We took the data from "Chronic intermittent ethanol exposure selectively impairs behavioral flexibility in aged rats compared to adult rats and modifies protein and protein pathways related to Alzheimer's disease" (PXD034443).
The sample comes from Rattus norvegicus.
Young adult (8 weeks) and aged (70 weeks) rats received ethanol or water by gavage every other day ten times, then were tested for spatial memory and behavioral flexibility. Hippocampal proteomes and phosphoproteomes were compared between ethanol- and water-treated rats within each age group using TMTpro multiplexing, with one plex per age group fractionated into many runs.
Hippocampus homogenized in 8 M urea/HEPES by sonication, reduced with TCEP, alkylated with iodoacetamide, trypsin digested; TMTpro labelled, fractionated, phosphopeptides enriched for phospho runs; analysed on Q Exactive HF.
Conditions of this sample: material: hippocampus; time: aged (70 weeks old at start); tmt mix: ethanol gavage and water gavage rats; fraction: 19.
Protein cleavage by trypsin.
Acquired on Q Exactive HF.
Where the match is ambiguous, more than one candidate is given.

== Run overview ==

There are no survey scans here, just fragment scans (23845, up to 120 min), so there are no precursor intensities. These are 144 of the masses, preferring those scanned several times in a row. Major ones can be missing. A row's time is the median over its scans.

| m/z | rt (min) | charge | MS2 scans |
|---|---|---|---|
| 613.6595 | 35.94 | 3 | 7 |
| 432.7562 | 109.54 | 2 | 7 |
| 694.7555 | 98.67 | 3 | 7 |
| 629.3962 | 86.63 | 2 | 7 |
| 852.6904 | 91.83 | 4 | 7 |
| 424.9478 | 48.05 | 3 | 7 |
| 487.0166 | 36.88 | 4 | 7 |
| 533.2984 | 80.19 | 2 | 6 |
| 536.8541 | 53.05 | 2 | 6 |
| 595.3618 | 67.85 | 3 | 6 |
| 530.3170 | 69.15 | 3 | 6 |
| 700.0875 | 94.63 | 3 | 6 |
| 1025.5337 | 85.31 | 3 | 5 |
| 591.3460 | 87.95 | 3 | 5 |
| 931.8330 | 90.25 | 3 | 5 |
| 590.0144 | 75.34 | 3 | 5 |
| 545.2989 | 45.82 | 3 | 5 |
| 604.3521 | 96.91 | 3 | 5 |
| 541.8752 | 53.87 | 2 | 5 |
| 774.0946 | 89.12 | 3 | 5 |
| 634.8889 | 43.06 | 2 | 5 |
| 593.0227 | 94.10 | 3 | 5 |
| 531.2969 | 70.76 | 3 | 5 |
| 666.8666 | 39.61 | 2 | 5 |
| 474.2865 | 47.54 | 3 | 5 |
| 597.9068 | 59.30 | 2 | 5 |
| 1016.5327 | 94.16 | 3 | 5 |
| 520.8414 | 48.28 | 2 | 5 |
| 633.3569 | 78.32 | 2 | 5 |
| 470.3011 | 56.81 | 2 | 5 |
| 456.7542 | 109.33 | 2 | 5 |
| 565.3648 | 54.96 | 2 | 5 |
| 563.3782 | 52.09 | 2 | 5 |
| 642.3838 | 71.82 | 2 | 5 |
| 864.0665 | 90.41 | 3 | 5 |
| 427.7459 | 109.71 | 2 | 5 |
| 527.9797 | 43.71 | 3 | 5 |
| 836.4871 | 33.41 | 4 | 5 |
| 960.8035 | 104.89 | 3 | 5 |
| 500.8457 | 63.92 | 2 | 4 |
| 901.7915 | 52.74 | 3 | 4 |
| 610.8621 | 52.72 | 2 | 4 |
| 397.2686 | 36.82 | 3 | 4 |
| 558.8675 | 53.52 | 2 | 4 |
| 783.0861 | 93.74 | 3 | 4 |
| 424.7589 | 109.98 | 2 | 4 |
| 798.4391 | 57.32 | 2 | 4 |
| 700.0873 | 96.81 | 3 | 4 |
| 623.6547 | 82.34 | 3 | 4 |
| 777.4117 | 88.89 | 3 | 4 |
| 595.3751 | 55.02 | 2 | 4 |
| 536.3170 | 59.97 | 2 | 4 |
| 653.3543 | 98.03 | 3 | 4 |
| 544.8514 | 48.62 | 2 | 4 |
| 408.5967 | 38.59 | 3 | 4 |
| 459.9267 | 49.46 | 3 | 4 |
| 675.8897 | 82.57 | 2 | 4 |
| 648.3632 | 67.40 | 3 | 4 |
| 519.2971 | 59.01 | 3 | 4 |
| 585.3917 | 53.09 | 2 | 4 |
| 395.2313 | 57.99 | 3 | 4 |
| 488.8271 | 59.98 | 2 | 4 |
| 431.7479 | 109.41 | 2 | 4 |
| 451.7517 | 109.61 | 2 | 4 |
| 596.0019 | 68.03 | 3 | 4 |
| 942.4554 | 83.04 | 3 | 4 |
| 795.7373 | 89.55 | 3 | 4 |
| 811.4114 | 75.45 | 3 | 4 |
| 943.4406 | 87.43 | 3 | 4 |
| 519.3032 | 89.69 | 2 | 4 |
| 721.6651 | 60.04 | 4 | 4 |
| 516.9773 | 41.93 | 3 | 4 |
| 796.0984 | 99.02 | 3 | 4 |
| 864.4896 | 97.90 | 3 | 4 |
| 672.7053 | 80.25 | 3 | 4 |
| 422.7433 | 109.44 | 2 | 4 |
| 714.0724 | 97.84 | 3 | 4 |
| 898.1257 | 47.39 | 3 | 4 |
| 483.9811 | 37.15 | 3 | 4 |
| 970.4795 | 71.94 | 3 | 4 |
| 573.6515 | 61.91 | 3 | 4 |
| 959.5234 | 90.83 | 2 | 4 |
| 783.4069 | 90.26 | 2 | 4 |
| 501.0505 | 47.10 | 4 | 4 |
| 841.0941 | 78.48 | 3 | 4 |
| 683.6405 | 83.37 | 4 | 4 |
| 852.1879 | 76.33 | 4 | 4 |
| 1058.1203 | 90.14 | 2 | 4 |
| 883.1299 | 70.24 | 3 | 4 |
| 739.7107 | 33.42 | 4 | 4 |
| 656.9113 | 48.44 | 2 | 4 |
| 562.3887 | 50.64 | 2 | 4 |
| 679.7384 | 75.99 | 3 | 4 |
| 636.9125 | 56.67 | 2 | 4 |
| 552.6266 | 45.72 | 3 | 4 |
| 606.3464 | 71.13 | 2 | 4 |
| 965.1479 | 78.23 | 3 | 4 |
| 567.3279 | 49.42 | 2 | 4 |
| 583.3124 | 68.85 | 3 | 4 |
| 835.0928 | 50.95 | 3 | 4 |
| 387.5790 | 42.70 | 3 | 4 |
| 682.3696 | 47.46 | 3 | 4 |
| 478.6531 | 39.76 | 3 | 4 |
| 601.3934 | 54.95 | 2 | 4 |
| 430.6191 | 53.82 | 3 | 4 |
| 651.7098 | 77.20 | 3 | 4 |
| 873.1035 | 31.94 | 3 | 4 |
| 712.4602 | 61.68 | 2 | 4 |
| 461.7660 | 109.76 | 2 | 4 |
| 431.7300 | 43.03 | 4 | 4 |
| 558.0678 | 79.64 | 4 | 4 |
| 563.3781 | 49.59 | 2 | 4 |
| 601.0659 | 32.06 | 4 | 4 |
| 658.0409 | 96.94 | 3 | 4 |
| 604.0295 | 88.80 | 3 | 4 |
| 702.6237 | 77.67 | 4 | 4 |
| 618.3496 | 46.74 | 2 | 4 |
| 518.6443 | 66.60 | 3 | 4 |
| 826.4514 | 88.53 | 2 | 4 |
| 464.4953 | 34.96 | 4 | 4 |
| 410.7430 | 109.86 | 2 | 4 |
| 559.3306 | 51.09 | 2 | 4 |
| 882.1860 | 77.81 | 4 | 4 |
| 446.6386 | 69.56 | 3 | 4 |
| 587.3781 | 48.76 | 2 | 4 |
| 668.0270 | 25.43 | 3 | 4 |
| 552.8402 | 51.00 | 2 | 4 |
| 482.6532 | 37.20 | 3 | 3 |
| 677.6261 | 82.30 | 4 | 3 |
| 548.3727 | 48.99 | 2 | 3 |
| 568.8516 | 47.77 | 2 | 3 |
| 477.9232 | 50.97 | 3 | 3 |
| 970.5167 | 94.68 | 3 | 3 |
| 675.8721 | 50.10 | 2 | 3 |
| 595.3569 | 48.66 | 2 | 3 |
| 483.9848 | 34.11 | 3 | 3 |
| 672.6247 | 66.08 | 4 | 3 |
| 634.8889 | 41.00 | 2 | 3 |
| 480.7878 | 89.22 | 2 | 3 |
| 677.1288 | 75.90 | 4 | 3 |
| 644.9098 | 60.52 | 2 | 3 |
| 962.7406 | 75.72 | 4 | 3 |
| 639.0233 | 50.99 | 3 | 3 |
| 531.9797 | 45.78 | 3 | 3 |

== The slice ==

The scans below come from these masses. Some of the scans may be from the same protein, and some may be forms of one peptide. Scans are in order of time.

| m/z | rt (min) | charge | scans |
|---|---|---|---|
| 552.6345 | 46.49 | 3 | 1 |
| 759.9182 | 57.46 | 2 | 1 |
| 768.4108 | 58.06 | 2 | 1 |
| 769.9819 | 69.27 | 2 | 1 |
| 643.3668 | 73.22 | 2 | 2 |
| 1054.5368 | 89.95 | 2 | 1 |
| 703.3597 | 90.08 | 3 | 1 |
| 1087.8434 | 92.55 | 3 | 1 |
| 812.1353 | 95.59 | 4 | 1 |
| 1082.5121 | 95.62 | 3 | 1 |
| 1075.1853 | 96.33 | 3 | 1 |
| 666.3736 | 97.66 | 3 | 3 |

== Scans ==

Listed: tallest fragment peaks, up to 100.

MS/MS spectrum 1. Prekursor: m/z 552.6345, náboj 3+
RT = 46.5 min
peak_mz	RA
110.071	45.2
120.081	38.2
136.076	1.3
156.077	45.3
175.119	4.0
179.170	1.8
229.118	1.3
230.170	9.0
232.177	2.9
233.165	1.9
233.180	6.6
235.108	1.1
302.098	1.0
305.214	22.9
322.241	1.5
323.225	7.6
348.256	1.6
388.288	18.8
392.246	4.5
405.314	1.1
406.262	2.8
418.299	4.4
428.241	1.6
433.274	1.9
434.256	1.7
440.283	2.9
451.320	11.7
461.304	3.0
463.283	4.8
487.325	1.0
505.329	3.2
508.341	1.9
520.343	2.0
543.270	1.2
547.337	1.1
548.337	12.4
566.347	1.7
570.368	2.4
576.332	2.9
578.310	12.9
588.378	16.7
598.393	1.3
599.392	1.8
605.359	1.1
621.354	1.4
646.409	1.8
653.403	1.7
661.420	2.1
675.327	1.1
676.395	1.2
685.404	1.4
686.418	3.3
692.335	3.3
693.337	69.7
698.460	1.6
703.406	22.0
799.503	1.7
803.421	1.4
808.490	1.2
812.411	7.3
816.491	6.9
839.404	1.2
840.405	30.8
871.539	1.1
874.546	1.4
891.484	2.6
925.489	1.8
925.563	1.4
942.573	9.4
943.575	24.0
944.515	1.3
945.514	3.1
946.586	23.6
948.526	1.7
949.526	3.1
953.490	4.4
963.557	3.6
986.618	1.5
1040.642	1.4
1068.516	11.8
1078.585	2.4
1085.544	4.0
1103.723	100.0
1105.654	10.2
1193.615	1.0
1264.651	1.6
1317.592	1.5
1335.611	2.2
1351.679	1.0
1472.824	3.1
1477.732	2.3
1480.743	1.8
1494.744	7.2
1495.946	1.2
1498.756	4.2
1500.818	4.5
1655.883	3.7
Best hit: [+304.2071]-SADDFIDK[+304.2071]H, 0.99
From: Nck-associated protein 1 (Nckap1, P55161)
Labelled peaks: 693.34 b4; 156.08 y1; 110.07 imm(H); 120.08 imm(F); 840.41 b5; 305.21 intact tag; 703.41 y3; 588.38 y2; 578.31 b3; 548.34 int. DK[+304.2071]; 1068.52 b7; 812.41 a5; 816.49 y4; 463.28 b2; 1500.82 b8; 392.25 b1; 953.49 b6; 1655.88 prec; 963.56 y5; 1472.82 a8; 570.37 y2-H2O; 1078.59 y6; 661.42 int. IDK[+304.2071]; 520.34 int. DK[+304.2071]-CO; 925.49 a6; 1264.65 y8; 229.12 int. ID; 808.49 int. FIDK[+304.2071]; 675.33 b4-H2O; 302.10 int. ADD; 1193.62 y7

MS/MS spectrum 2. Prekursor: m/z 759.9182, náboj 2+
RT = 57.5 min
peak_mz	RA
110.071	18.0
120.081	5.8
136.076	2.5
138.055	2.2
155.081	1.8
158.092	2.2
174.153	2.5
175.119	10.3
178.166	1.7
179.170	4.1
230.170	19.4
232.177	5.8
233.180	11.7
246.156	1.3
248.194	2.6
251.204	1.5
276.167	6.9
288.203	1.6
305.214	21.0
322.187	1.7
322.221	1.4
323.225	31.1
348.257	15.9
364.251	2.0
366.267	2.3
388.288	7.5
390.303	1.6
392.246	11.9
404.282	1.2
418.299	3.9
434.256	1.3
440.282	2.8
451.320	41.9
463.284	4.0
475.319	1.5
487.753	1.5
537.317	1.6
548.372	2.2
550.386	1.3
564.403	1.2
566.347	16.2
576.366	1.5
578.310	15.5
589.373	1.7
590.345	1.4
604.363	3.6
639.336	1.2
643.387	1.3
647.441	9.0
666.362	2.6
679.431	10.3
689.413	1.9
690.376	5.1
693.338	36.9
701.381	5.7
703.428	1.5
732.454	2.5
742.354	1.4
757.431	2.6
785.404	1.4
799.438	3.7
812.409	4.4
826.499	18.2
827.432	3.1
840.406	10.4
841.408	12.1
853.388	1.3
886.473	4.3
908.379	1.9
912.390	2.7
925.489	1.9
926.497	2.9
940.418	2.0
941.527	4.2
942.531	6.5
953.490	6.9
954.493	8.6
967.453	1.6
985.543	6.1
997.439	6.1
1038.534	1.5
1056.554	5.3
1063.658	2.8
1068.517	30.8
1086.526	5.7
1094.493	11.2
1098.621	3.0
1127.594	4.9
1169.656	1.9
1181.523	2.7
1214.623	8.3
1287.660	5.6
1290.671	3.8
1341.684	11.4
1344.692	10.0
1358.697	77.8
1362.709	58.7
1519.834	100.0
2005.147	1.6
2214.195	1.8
Relative to scan 1, the neutral mass is about 137.06 Da lighter. Shared peaks include that scan's b1, b2, b3, b4, b5, b6 and b7. Shifted by that mass: that scan's y2 to 451.32 (y1 here), y3 to 566.35 (y2 here), y4 to 679.43 (y3 here), y5 to 826.50 (y4 here), y6 to 941.53 (y5 here).
Best hit: [+304.2071]-SADDFIDK[+304.2071], 0.99
From: Nck-associated protein 1 (Nckap1, P55161)
Labelled peaks: 451.32 y1; 693.34 b4; 1068.52 b7; 305.21 intact tag; 826.50 y4; 566.35 y2; 578.31 b3; 392.25 b1; 840.41 b5; 679.43 y3; 953.49 b6; 120.08 imm(F); 1056.55 y6; 1127.59 y7; 812.41 a5; 941.53 y5; 463.28 b2; 364.25 a1; 1038.53 y6-H2O

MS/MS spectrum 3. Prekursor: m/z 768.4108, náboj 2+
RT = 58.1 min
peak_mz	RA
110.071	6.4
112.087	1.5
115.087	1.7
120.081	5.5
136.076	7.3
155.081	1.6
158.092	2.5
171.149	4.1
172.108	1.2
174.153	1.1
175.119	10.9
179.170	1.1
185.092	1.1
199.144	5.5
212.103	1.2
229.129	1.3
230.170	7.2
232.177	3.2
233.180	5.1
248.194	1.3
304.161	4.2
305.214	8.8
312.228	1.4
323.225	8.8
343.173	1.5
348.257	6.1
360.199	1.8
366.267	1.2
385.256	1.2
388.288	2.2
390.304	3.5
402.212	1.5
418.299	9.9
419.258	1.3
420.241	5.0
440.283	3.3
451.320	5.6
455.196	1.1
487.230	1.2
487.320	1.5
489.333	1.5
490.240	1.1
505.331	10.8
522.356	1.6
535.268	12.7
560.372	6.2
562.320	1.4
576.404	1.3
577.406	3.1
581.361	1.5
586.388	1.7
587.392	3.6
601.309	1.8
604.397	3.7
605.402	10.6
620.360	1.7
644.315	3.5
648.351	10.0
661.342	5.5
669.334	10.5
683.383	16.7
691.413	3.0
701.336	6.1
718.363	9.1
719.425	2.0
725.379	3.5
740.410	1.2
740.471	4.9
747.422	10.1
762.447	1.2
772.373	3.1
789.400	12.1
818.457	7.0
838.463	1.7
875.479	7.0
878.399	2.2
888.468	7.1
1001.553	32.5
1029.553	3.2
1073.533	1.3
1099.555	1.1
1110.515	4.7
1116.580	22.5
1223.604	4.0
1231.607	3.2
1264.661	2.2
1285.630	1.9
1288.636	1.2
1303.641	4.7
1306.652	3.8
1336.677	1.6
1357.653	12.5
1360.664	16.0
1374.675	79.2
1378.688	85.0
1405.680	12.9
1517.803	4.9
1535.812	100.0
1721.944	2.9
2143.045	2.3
Best hit: [+304.2071]-DDLVAGPGFGGAR, 0.99
From: Palmitoyltransferase (Zdhhc8, A0ABK0LHP6)
Labelled peaks: 1535.81 prec; 1001.55 y11; 1116.58 y12; 535.27 b2; 789.40 y9; 175.12 y1; 747.42 b4; 648.35 b3; 718.36 y8; 305.21 intact tag; 888.47 y10; 875.48 b6; 818.46 b5; 701.34 y8-NH3; 661.34 y7; 120.08 imm(F); 420.24 b1; 644.32 y7-NH3; 1029.55 b8; 772.37 y9-NH3; 158.09 y1-NH3; 719.43 a4; 360.20 y4; 620.36 a3; 112.09 imm(R-NH3); 343.17 y4-NH3; 229.13 y2-NH3; 212.10 int. GPG; 487.23 int. PGFGGA; 1099.56 y12-NH3; 490.24 y5-NH3

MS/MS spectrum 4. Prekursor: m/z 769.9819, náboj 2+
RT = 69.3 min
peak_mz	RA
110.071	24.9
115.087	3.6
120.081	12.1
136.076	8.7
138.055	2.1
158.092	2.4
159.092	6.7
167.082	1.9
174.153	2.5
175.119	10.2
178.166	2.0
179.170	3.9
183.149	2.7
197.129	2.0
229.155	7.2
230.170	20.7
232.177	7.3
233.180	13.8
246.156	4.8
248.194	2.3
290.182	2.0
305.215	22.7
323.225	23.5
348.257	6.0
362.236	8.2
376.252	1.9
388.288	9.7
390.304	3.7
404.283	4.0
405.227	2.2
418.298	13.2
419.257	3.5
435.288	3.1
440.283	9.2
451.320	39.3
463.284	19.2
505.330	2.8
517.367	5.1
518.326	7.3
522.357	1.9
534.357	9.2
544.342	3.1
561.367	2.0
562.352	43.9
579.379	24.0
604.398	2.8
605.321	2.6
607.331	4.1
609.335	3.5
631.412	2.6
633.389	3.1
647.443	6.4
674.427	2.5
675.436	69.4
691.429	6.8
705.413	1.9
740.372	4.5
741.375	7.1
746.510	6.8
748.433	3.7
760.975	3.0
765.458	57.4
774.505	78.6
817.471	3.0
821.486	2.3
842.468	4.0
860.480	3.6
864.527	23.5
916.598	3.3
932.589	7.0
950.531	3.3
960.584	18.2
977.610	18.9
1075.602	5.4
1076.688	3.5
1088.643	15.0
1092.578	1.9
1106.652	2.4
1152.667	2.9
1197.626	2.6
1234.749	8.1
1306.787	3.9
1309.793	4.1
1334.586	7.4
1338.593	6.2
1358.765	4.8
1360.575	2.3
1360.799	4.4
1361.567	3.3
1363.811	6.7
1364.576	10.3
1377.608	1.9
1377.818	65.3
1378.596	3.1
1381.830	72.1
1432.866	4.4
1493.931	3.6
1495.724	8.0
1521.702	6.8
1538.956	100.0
Best hit: [+304.2071]-GTVLVWQK[+304.2071], 0.99
From: Probable tRNA(His) guanylyltransferase (Thg1l, Q5M965)
Labelled peaks: 1538.96 prec; 774.51 b5; 675.44 b4; 765.46 y3; 562.35 b3; 451.32 y1; 579.38 y2; 864.53 y4; 305.22 intact tag; 463.28 b2; 977.61 y5; 960.58 b6; 1088.64 b7; 534.36 a3; 362.24 b1; 932.59 a6; 746.51 a5; 159.09 imm(W); 647.44 a4; 748.43 y3-NH3; 1076.69 y6; 544.34 b3-H2O; 435.29 a2; 760.98 prec-H2O^2; 561.37 y2-H2O

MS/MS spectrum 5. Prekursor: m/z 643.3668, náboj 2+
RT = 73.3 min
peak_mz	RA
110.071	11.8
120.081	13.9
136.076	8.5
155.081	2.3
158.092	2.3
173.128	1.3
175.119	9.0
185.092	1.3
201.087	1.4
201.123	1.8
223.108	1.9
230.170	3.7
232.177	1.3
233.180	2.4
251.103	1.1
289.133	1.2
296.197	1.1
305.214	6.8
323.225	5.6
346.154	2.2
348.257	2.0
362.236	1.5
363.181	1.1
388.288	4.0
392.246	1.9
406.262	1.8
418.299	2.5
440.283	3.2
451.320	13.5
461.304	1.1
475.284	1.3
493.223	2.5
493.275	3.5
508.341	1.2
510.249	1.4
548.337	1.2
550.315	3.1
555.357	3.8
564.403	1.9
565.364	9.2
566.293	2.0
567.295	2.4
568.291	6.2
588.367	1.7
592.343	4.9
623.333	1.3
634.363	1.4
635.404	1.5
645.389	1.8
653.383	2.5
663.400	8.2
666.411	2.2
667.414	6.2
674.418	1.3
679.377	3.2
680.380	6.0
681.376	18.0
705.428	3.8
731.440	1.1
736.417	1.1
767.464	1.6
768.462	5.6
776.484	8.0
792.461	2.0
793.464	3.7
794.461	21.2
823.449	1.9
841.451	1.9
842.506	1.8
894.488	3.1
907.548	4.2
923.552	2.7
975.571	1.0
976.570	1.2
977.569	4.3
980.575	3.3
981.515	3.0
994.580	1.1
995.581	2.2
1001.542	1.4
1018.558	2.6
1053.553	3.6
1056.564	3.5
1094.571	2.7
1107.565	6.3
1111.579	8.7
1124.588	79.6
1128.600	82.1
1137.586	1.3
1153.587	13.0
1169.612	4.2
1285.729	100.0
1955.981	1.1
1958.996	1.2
Best hit: [+304.2071]-SASLLFGMR, 0.90
From: Amyloid beta precursor protein binding family B member 1 (Apbb1, P46933)
Labelled peaks: 1285.73 prec; 120.08 imm(F); 175.12 y1; 663.40 b4; 776.48 b5; 305.21 intact tag; 980.58 b7; 550.32 b3; 894.49 y8; 923.55 b6; 493.22 y4-NH3; 158.09 y1-NH3; 346.15 y3-NH3; 392.25 b1; 823.45 y7; 645.39 b4-H2O; 635.40 a4; 634.36 prec-H2O^2; 510.25 y4; 623.33 y5; 289.13 y2-NH3; 363.18 y3; 736.42 y6

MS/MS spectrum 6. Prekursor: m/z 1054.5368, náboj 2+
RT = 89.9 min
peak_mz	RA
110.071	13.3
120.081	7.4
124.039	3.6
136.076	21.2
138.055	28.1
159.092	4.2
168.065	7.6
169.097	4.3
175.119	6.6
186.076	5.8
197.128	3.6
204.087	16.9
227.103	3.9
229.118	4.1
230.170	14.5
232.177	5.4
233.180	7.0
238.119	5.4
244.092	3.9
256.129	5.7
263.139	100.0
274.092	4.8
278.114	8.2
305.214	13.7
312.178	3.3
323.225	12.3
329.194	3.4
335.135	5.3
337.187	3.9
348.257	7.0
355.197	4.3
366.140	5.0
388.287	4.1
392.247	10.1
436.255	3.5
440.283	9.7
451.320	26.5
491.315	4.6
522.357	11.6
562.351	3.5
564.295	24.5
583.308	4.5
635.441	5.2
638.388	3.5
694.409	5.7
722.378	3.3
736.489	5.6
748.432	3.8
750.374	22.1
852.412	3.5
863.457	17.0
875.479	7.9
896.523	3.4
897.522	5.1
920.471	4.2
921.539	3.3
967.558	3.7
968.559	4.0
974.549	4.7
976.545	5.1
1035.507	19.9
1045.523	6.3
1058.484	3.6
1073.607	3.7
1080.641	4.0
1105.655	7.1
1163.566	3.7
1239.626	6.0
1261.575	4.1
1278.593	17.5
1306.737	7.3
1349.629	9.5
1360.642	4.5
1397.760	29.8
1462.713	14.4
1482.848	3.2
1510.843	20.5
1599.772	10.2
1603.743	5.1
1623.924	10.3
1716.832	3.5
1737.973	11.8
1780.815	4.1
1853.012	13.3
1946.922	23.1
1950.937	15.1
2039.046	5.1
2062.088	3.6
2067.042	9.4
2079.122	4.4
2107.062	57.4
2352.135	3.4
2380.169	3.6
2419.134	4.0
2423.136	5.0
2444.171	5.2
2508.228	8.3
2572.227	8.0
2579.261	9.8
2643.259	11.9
Best hit: [+304.2071]-SLGWVEMTEEELAPGR, 0.90
From: Amyloid beta precursor protein binding family B member 1 (Apbb1, P46933)
Labelled peaks: 305.21 intact tag; 392.25 b1; 175.12 y1; 1045.52 prec-H2O^2; 976.55 b6; 1603.74 y14; 1360.64 y12; 159.09 imm(W); 1261.58 y11; 748.43 b4; 562.35 b3; 1716.83 y15; 329.19 y3

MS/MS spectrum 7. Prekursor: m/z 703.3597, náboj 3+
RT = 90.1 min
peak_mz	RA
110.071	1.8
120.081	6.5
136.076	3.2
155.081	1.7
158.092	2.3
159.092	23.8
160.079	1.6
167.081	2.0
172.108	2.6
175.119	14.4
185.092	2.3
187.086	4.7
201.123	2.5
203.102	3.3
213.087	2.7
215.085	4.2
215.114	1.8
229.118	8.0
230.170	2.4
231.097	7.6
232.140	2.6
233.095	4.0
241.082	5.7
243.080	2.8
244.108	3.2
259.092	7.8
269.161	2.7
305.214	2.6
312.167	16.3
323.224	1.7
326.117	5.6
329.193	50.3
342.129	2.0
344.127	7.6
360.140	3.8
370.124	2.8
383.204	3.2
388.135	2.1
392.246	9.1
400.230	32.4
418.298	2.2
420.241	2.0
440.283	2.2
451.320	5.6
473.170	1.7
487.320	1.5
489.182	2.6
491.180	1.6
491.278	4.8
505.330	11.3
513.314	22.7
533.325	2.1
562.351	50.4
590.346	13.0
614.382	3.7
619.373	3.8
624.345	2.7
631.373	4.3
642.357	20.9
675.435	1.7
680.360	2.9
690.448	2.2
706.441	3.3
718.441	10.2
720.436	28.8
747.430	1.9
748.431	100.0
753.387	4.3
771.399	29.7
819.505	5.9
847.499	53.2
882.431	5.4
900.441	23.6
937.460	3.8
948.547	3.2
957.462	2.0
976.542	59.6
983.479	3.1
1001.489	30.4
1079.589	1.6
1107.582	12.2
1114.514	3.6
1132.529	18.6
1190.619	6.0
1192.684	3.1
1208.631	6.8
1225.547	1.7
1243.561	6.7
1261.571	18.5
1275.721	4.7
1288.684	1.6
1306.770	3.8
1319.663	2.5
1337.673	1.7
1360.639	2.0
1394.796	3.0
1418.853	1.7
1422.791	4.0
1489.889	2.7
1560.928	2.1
The same neutral mass as scan 6, at another charge and at about the same time. Recurring here: scan 6's b1, b3, b4, b6, y1, y3, y11 and y12.
Best hit: [+304.2071]-SLGWVEMTEEELAPGR, 0.99
From: Amyloid beta precursor protein binding family B member 1 (Apbb1, P46933)
Labelled peaks: 748.43 b4; 976.54 b6; 847.50 b5; 562.35 b3; 329.19 y3; 400.23 y4; 1001.49 y9; 771.40 y7; 720.44 a4; 159.09 imm(W); 900.44 y8; 513.31 y5; 642.36 y6; 1132.53 y10; 1261.57 y11; 312.17 y3-NH3; 175.12 y1; 1107.58 b7; 505.33 b2; 392.25 b1; 229.12 int. VE; 259.09 int. EE; 231.10 int. TE; 1208.63 b8; 1243.56 y11-H2O; 1190.62 b8-H2O; 819.51 a5; 241.08 int. EE-H2O; 882.43 y8-H2O; 753.39 y7-H2O; 215.09 int. MT-H2O; 233.10 int. MT; 360.14 int. TEE; 1114.51 y10-H2O; 203.10 int. TE-CO; 383.20 y4-NH3; 948.55 a6; 244.11 int. GW; 983.48 y9-H2O; 370.12 int. EEE-H2O; 213.09 int. TE-H2O; 624.35 y6-H2O; 305.21 intact tag; 489.18 int. TEEE; 232.14 y2; 1319.66 b9-H2O; 201.12 int. VE-CO; 158.09 y1-NH3; 388.14 int. EEE; 1360.64 y12; 342.13 int. TEE-H2O; 215.11 y2-NH3; 1337.67 b9; 155.08 int. PG; 491.18 int. EMTE; 1079.59 a7; 487.32 b2-H2O

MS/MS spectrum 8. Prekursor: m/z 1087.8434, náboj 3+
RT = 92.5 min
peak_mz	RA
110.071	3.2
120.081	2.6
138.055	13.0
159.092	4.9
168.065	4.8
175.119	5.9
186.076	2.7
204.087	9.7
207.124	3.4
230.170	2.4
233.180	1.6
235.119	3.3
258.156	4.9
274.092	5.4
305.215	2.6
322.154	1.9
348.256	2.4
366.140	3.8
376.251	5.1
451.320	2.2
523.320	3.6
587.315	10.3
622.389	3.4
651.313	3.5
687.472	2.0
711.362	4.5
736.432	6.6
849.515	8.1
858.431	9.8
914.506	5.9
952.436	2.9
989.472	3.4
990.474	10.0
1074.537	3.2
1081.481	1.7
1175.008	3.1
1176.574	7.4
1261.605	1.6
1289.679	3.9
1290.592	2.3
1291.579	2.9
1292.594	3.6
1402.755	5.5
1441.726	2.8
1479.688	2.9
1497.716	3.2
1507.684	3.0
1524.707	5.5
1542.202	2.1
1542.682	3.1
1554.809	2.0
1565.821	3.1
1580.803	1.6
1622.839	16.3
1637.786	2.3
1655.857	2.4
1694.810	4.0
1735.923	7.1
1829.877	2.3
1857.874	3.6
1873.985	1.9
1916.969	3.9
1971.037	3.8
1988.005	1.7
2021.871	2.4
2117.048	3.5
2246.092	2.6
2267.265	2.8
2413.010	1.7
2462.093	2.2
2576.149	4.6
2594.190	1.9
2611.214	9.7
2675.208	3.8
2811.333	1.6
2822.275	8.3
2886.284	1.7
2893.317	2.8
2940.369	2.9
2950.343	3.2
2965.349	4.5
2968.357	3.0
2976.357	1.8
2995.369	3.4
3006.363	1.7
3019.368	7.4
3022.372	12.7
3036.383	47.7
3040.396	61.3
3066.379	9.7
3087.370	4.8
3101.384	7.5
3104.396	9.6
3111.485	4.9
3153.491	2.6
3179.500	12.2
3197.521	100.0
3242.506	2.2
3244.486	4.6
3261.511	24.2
Best hit: [+304.2071]-AFVNLPTENELTFNAEEYSDISEM[+15.9949]R with a sodium ion in place of a proton (+21.982 Da); the site is not settled, 0.40
From: Nck-associated protein 1 (Nckap1, P55161), if the peptide is right
Labelled peaks: 3261.51 prec; 587.32 y5-CH4SO; 2611.21 b20; 2822.28 y24-CH4SO; 849.52 b5; 736.43 b4; 175.12 y1; 376.25 b1; 258.16 y2-CH4SO; 2576.15 y22-CH4SO; 1916.97 b14; 2675.21 y23-CH4SO; 523.32 b2; 2117.05 b16; 651.31 y5; 622.39 b3; 952.44 y8-CH4SO; 2940.37 b23; 1441.73 b10; 2246.09 b17; 120.08 imm(F); 305.22 intact tag; 1655.86 b12; 348.26 a1; 2462.09 y21-CH4SO; 1554.81 b11; 322.15 y2; 2594.19 b20-NH3; 2413.01 y20; 1081.48 y9-CH4SO; 2886.28 y24; 1988.01 b15; 2811.33 b22

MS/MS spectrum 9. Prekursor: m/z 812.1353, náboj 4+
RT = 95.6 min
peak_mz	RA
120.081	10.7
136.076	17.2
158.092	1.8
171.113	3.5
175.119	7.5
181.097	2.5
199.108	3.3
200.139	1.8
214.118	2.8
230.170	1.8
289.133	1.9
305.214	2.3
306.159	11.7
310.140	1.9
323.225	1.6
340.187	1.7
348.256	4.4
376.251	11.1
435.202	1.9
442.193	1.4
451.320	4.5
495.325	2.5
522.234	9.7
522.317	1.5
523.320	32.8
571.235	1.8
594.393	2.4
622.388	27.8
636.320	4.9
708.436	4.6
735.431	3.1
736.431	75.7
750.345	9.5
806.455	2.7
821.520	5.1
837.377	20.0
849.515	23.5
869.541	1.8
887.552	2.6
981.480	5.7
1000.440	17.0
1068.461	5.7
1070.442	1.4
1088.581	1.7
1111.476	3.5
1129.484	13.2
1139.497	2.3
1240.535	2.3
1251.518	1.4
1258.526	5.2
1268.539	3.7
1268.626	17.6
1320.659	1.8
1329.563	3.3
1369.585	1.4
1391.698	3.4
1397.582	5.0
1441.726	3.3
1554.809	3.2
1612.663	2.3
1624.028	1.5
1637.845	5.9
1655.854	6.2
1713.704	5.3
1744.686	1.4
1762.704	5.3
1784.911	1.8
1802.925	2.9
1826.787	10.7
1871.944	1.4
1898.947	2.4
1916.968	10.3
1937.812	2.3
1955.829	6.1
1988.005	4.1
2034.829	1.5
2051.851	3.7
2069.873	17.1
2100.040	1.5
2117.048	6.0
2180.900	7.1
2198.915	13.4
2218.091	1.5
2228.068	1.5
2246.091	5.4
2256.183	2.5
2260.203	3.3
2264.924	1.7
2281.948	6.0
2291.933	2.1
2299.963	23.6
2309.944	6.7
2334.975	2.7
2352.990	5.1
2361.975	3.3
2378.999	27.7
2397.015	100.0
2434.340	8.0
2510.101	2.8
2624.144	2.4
Best hit: [+304.2071]-AFVNLPTENELTFNAEEYSDISEMR and a sodium ion in place of a proton (+21.982 Da), position not fixed by the fragments, 0.90
From: Nck-associated protein 1 (Nckap1, P55161)
Labelled peaks: 2397.02 y20; 736.43 b4; 523.32 b2; 622.39 b3; 2379.00 y20-H2O; 2299.96 y19; 849.52 b5; 837.38 y7; 136.08 imm(Y); 2069.87 y17; 1000.44 y8; 2198.92 y18; 1129.48 y9; 306.16 y2; 376.25 b1; 120.08 imm(F); 1916.97 b14; 522.23 y4; 750.35 y6; 175.12 y1; 2180.90 y18-H2O; 1655.85 b12; 1955.83 y16; 2281.95 y19-H2O; 2117.05 b16; 1637.85 b12-H2O; 2246.09 b17; 1258.53 y10; 821.52 a5; 708.44 a4; 348.26 a1; 1988.01 b15; 2051.85 y17-H2O; 171.11 int. PT-CO; 1111.48 y9-H2O; 1441.73 b10; 199.11 int. PT; 1329.56 y11; 1554.81 b11; 1802.93 b13; 2510.10 y21; 214.12 int. VN; 181.10 int. PT-H2O; 495.33 a2; 2624.14 y22; 1898.95 b14-H2O; 594.39 a3; 1937.81 y16-H2O; 305.21 intact tag; 289.13 y2-NH3; 435.20 y3; 1784.91 b13-H2O; 158.09 y1-NH3; 2218.09 a17; 2228.07 b17-H2O; 2100.04 b16-NH3; 442.19 int. PTEN

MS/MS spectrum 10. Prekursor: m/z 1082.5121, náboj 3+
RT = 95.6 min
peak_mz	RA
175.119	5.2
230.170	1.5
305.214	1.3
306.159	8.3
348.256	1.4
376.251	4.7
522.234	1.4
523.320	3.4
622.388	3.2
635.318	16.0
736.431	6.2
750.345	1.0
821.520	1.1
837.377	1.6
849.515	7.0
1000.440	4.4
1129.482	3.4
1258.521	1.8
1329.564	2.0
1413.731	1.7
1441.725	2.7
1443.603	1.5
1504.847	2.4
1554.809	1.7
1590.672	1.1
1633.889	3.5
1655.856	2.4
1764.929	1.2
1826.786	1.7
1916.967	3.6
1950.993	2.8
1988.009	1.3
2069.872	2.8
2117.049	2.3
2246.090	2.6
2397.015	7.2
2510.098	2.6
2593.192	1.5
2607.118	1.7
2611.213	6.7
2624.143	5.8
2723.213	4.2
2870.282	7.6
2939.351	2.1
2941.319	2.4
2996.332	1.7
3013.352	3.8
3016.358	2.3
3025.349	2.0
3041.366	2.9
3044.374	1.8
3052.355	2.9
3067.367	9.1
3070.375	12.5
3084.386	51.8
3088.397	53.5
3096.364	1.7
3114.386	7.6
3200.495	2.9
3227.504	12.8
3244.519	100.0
The same neutral mass as scan 9, in a different charge state and at about the same time. A modification may sit on another residue here, which would move the fragments between the two sites. Shared peaks include scan 9's y7, y8, y9, y10, y11, y20, y21 and y22.
Best hit: [+304.2071]-AFVNLPTENELTFNAEEYSDISEMR with a sodium ion in place of a proton (+21.982 Da); the site is not settled, 0.90
From: Nck-associated protein 1 (Nckap1, P55161)
Labelled peaks: 635.32 y5; 306.16 y2; 2870.28 y24; 2397.02 y20; 849.52 b5; 2611.21 b20; 736.43 b4; 2624.14 y22; 175.12 y1; 376.25 b1; 1000.44 y8; 2723.21 y23; 1916.97 b14; 1129.48 y9; 523.32 b2; 622.39 b3; 1441.73 b10; 2246.09 b17; 2510.10 y21; 1655.86 b12; 2117.05 b16; 1329.56 y11; 1258.52 y10; 1554.81 b11; 2607.12 y22-NH3; 1413.73 a10; 837.38 y7; 1443.60 y12; 2593.19 b20-H2O; 522.23 y4; 348.26 a1; 1988.01 b15; 305.21 intact tag; 1590.67 y13; 821.52 a5; 750.35 y6

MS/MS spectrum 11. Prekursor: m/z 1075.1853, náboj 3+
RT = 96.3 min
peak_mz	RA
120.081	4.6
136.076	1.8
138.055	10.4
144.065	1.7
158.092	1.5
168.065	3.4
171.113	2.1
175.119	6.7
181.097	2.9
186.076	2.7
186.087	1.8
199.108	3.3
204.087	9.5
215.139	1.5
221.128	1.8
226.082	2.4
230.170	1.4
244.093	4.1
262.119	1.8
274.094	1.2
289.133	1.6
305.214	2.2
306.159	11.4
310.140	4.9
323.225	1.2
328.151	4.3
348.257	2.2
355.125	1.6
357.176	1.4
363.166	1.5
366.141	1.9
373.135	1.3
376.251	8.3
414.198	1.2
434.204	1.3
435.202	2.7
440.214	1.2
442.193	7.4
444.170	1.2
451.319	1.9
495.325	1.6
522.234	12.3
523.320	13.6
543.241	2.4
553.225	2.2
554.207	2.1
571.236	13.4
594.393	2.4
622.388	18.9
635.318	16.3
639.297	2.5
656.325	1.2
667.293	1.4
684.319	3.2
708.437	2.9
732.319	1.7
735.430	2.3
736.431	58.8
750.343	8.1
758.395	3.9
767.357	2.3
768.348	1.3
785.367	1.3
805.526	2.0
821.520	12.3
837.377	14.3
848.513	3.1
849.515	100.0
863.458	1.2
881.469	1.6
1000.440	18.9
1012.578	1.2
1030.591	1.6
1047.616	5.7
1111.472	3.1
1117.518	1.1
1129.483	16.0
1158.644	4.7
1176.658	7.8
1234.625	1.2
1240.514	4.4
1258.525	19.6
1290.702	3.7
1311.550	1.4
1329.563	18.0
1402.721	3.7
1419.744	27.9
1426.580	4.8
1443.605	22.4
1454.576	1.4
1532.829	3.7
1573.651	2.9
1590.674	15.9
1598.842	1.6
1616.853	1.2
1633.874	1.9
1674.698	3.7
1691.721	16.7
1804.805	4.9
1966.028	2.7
Compared with scan 9, the neutral mass is about 21.98 Da lighter. Recurring here: that scan's y3, y4, y6, y7, y8, y9, y10 and y11. Shifted by that mass: scan 9's b10 to 1419.74, b11 to 1532.83, b12 to 1633.87, b15 to 1966.03.
Best hit: [+304.2071]-AFVNLPTENELTFNAEEYSDISEMR, 0.99
From: Nck-associated protein 1 (Nckap1, P55161)
Labelled peaks: 849.52 b5; 736.43 b4; 1419.74 b10; 1443.61 y12; 1258.53 y10; 1000.44 y8; 622.39 b3; 1329.56 y11; 1691.72 y14; 635.32 y5; 1129.48 y9; 1590.67 y13; 837.38 y7; 523.32 b2; 571.24 int. PTENE; 821.52 a5; 522.23 y4; 306.16 y2; 376.25 b1; 750.34 y6; 1176.66 b8; 442.19 int. PTEN; 175.12 y1; 1047.62 b7; 310.14 int. PTE-H2O; 1804.81 y15; 1426.58 y12-NH3; 1158.64 b8-H2O; 120.08 imm(F); 1240.51 y10-H2O; 328.15 int. PTE; 244.09 int. EN; 1532.83 b11; 1290.70 b9; 1674.70 y14-NH3; 1402.72 b10-NH3; 199.11 int. PT; 684.32 int. PTENEL; 1111.47 y9-H2O; 708.44 a4; 181.10 int. PT-H2O; 1573.65 y13-NH3; 1966.03 b15; 435.20 y3; 226.08 int. EN-H2O; 594.39 a3; 305.21 intact tag; 348.26 a1; 171.11 int. PT-CO; 1633.87 b12; 262.12 int. FN; 136.08 imm(Y); 186.09 int. NA; 355.13 int. ENE-H2O; 289.13 y2-NH3; 495.33 a2; 1030.59 b7-NH3; 158.09 y1-NH3; 215.14 int. LT; 363.17 int. TFN; 1311.55 y11-H2O; 357.18 int. NEL; 373.14 int. ENE; 434.20 int. TFNA; 1616.85 b12-NH3; 444.17 int. NAEE

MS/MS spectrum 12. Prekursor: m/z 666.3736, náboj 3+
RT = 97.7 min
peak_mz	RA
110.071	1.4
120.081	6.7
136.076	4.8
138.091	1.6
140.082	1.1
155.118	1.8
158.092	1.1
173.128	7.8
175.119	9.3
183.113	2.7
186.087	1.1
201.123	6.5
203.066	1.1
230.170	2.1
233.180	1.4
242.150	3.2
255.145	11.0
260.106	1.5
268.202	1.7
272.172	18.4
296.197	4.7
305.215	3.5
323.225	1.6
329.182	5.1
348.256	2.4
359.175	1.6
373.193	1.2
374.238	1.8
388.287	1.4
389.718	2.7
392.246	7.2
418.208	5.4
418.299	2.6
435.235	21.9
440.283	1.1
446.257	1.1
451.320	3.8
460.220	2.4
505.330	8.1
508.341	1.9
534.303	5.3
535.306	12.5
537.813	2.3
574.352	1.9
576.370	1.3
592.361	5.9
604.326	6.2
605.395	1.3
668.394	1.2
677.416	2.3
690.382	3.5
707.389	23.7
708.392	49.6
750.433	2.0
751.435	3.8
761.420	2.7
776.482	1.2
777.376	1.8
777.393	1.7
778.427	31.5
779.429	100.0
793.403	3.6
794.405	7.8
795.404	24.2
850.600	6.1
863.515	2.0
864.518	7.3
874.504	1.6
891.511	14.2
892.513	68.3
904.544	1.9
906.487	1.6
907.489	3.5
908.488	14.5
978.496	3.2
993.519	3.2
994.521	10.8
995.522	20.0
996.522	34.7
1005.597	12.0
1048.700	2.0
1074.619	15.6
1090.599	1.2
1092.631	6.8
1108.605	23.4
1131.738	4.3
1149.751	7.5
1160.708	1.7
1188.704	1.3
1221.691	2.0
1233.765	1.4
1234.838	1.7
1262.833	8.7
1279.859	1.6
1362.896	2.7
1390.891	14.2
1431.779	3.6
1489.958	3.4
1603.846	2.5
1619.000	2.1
Best hit: [+304.2071]-SLSDALISLQMVYPR, 0.99
From: Nck-associated protein 1 (Nckap1, P55161)
Labelled peaks: 778.43 b5; 707.39 b4; 435.24 y3; 272.17 y2; 891.51 b6; 255.15 y2-NH3; 175.12 y1; 505.33 b2; 392.25 b1; 592.36 b3; 418.21 y3-NH3; 534.30 y4; 329.18 int. SLQ; 136.08 imm(Y); 793.40 y6; 305.22 intact tag; 993.52 y8; 460.22 int. SLQM; 863.52 a6; 750.43 a5; 574.35 b3-H2O; 906.49 y7; 359.18 int. QMV; 373.19 int. LQM; 158.09 y1-NH3

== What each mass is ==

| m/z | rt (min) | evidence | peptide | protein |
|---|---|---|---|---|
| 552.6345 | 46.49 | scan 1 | [+304.2071]-SADDFIDK[+304.2071]H | Nckap1 |
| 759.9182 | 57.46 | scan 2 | [+304.2071]-SADDFIDK[+304.2071] | Nckap1 |
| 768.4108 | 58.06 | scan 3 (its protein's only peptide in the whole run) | [+304.2071]-DDLVAGPGFGGAR | Zdhhc8 (rests on one peptide) |
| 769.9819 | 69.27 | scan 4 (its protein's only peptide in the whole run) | [+304.2071]-GTVLVWQK[+304.2071] | Thg1l (rests on one peptide) |
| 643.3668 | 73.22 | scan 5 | [+304.2071]-SASLLFGMR | Apbb1 |
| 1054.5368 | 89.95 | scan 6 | [+304.2071]-SLGWVEMTEEELAPGR | Apbb1 |
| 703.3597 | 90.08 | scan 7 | [+304.2071]-SLGWVEMTEEELAPGR | Apbb1 |
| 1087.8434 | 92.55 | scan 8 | [+304.2071]-AFVNLPTENELTFNAEEYSDISEM[+15.9949]R and a sodium ion in place of a proton (+21.982 Da), position not fixed by the fragments (only a guess) | Nckap1, if the peptide is right |
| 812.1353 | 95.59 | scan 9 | [+304.2071]-AFVNLPTENELTFNAEEYSDISEMR, carrying a sodium ion in place of a proton (+21.982 Da) at an undetermined site | Nckap1 |
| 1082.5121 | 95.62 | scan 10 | [+304.2071]-AFVNLPTENELTFNAEEYSDISEMR plus a sodium ion in place of a proton (+21.982 Da), site not determined | Nckap1 |
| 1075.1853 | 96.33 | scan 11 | [+304.2071]-AFVNLPTENELTFNAEEYSDISEMR | Nckap1 |
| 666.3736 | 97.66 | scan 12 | [+304.2071]-SLSDALISLQMVYPR | Nckap1 |

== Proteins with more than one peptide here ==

- Scans 1, 2, 9, 10, 11 and 12: 4 peptides of Nck-associated protein 1 (Nckap1, P55161). These scans cover residues 202-216, 396-404 and 813-837 of its 1128 residues. Scan 8 may belong here too.
- Scans 5, 6 and 7: 2 peptides of Amyloid beta precursor protein binding family B member 1 (Apbb1, P46933). These scans cover residues 206-214 and 375-390 of its 711 residues.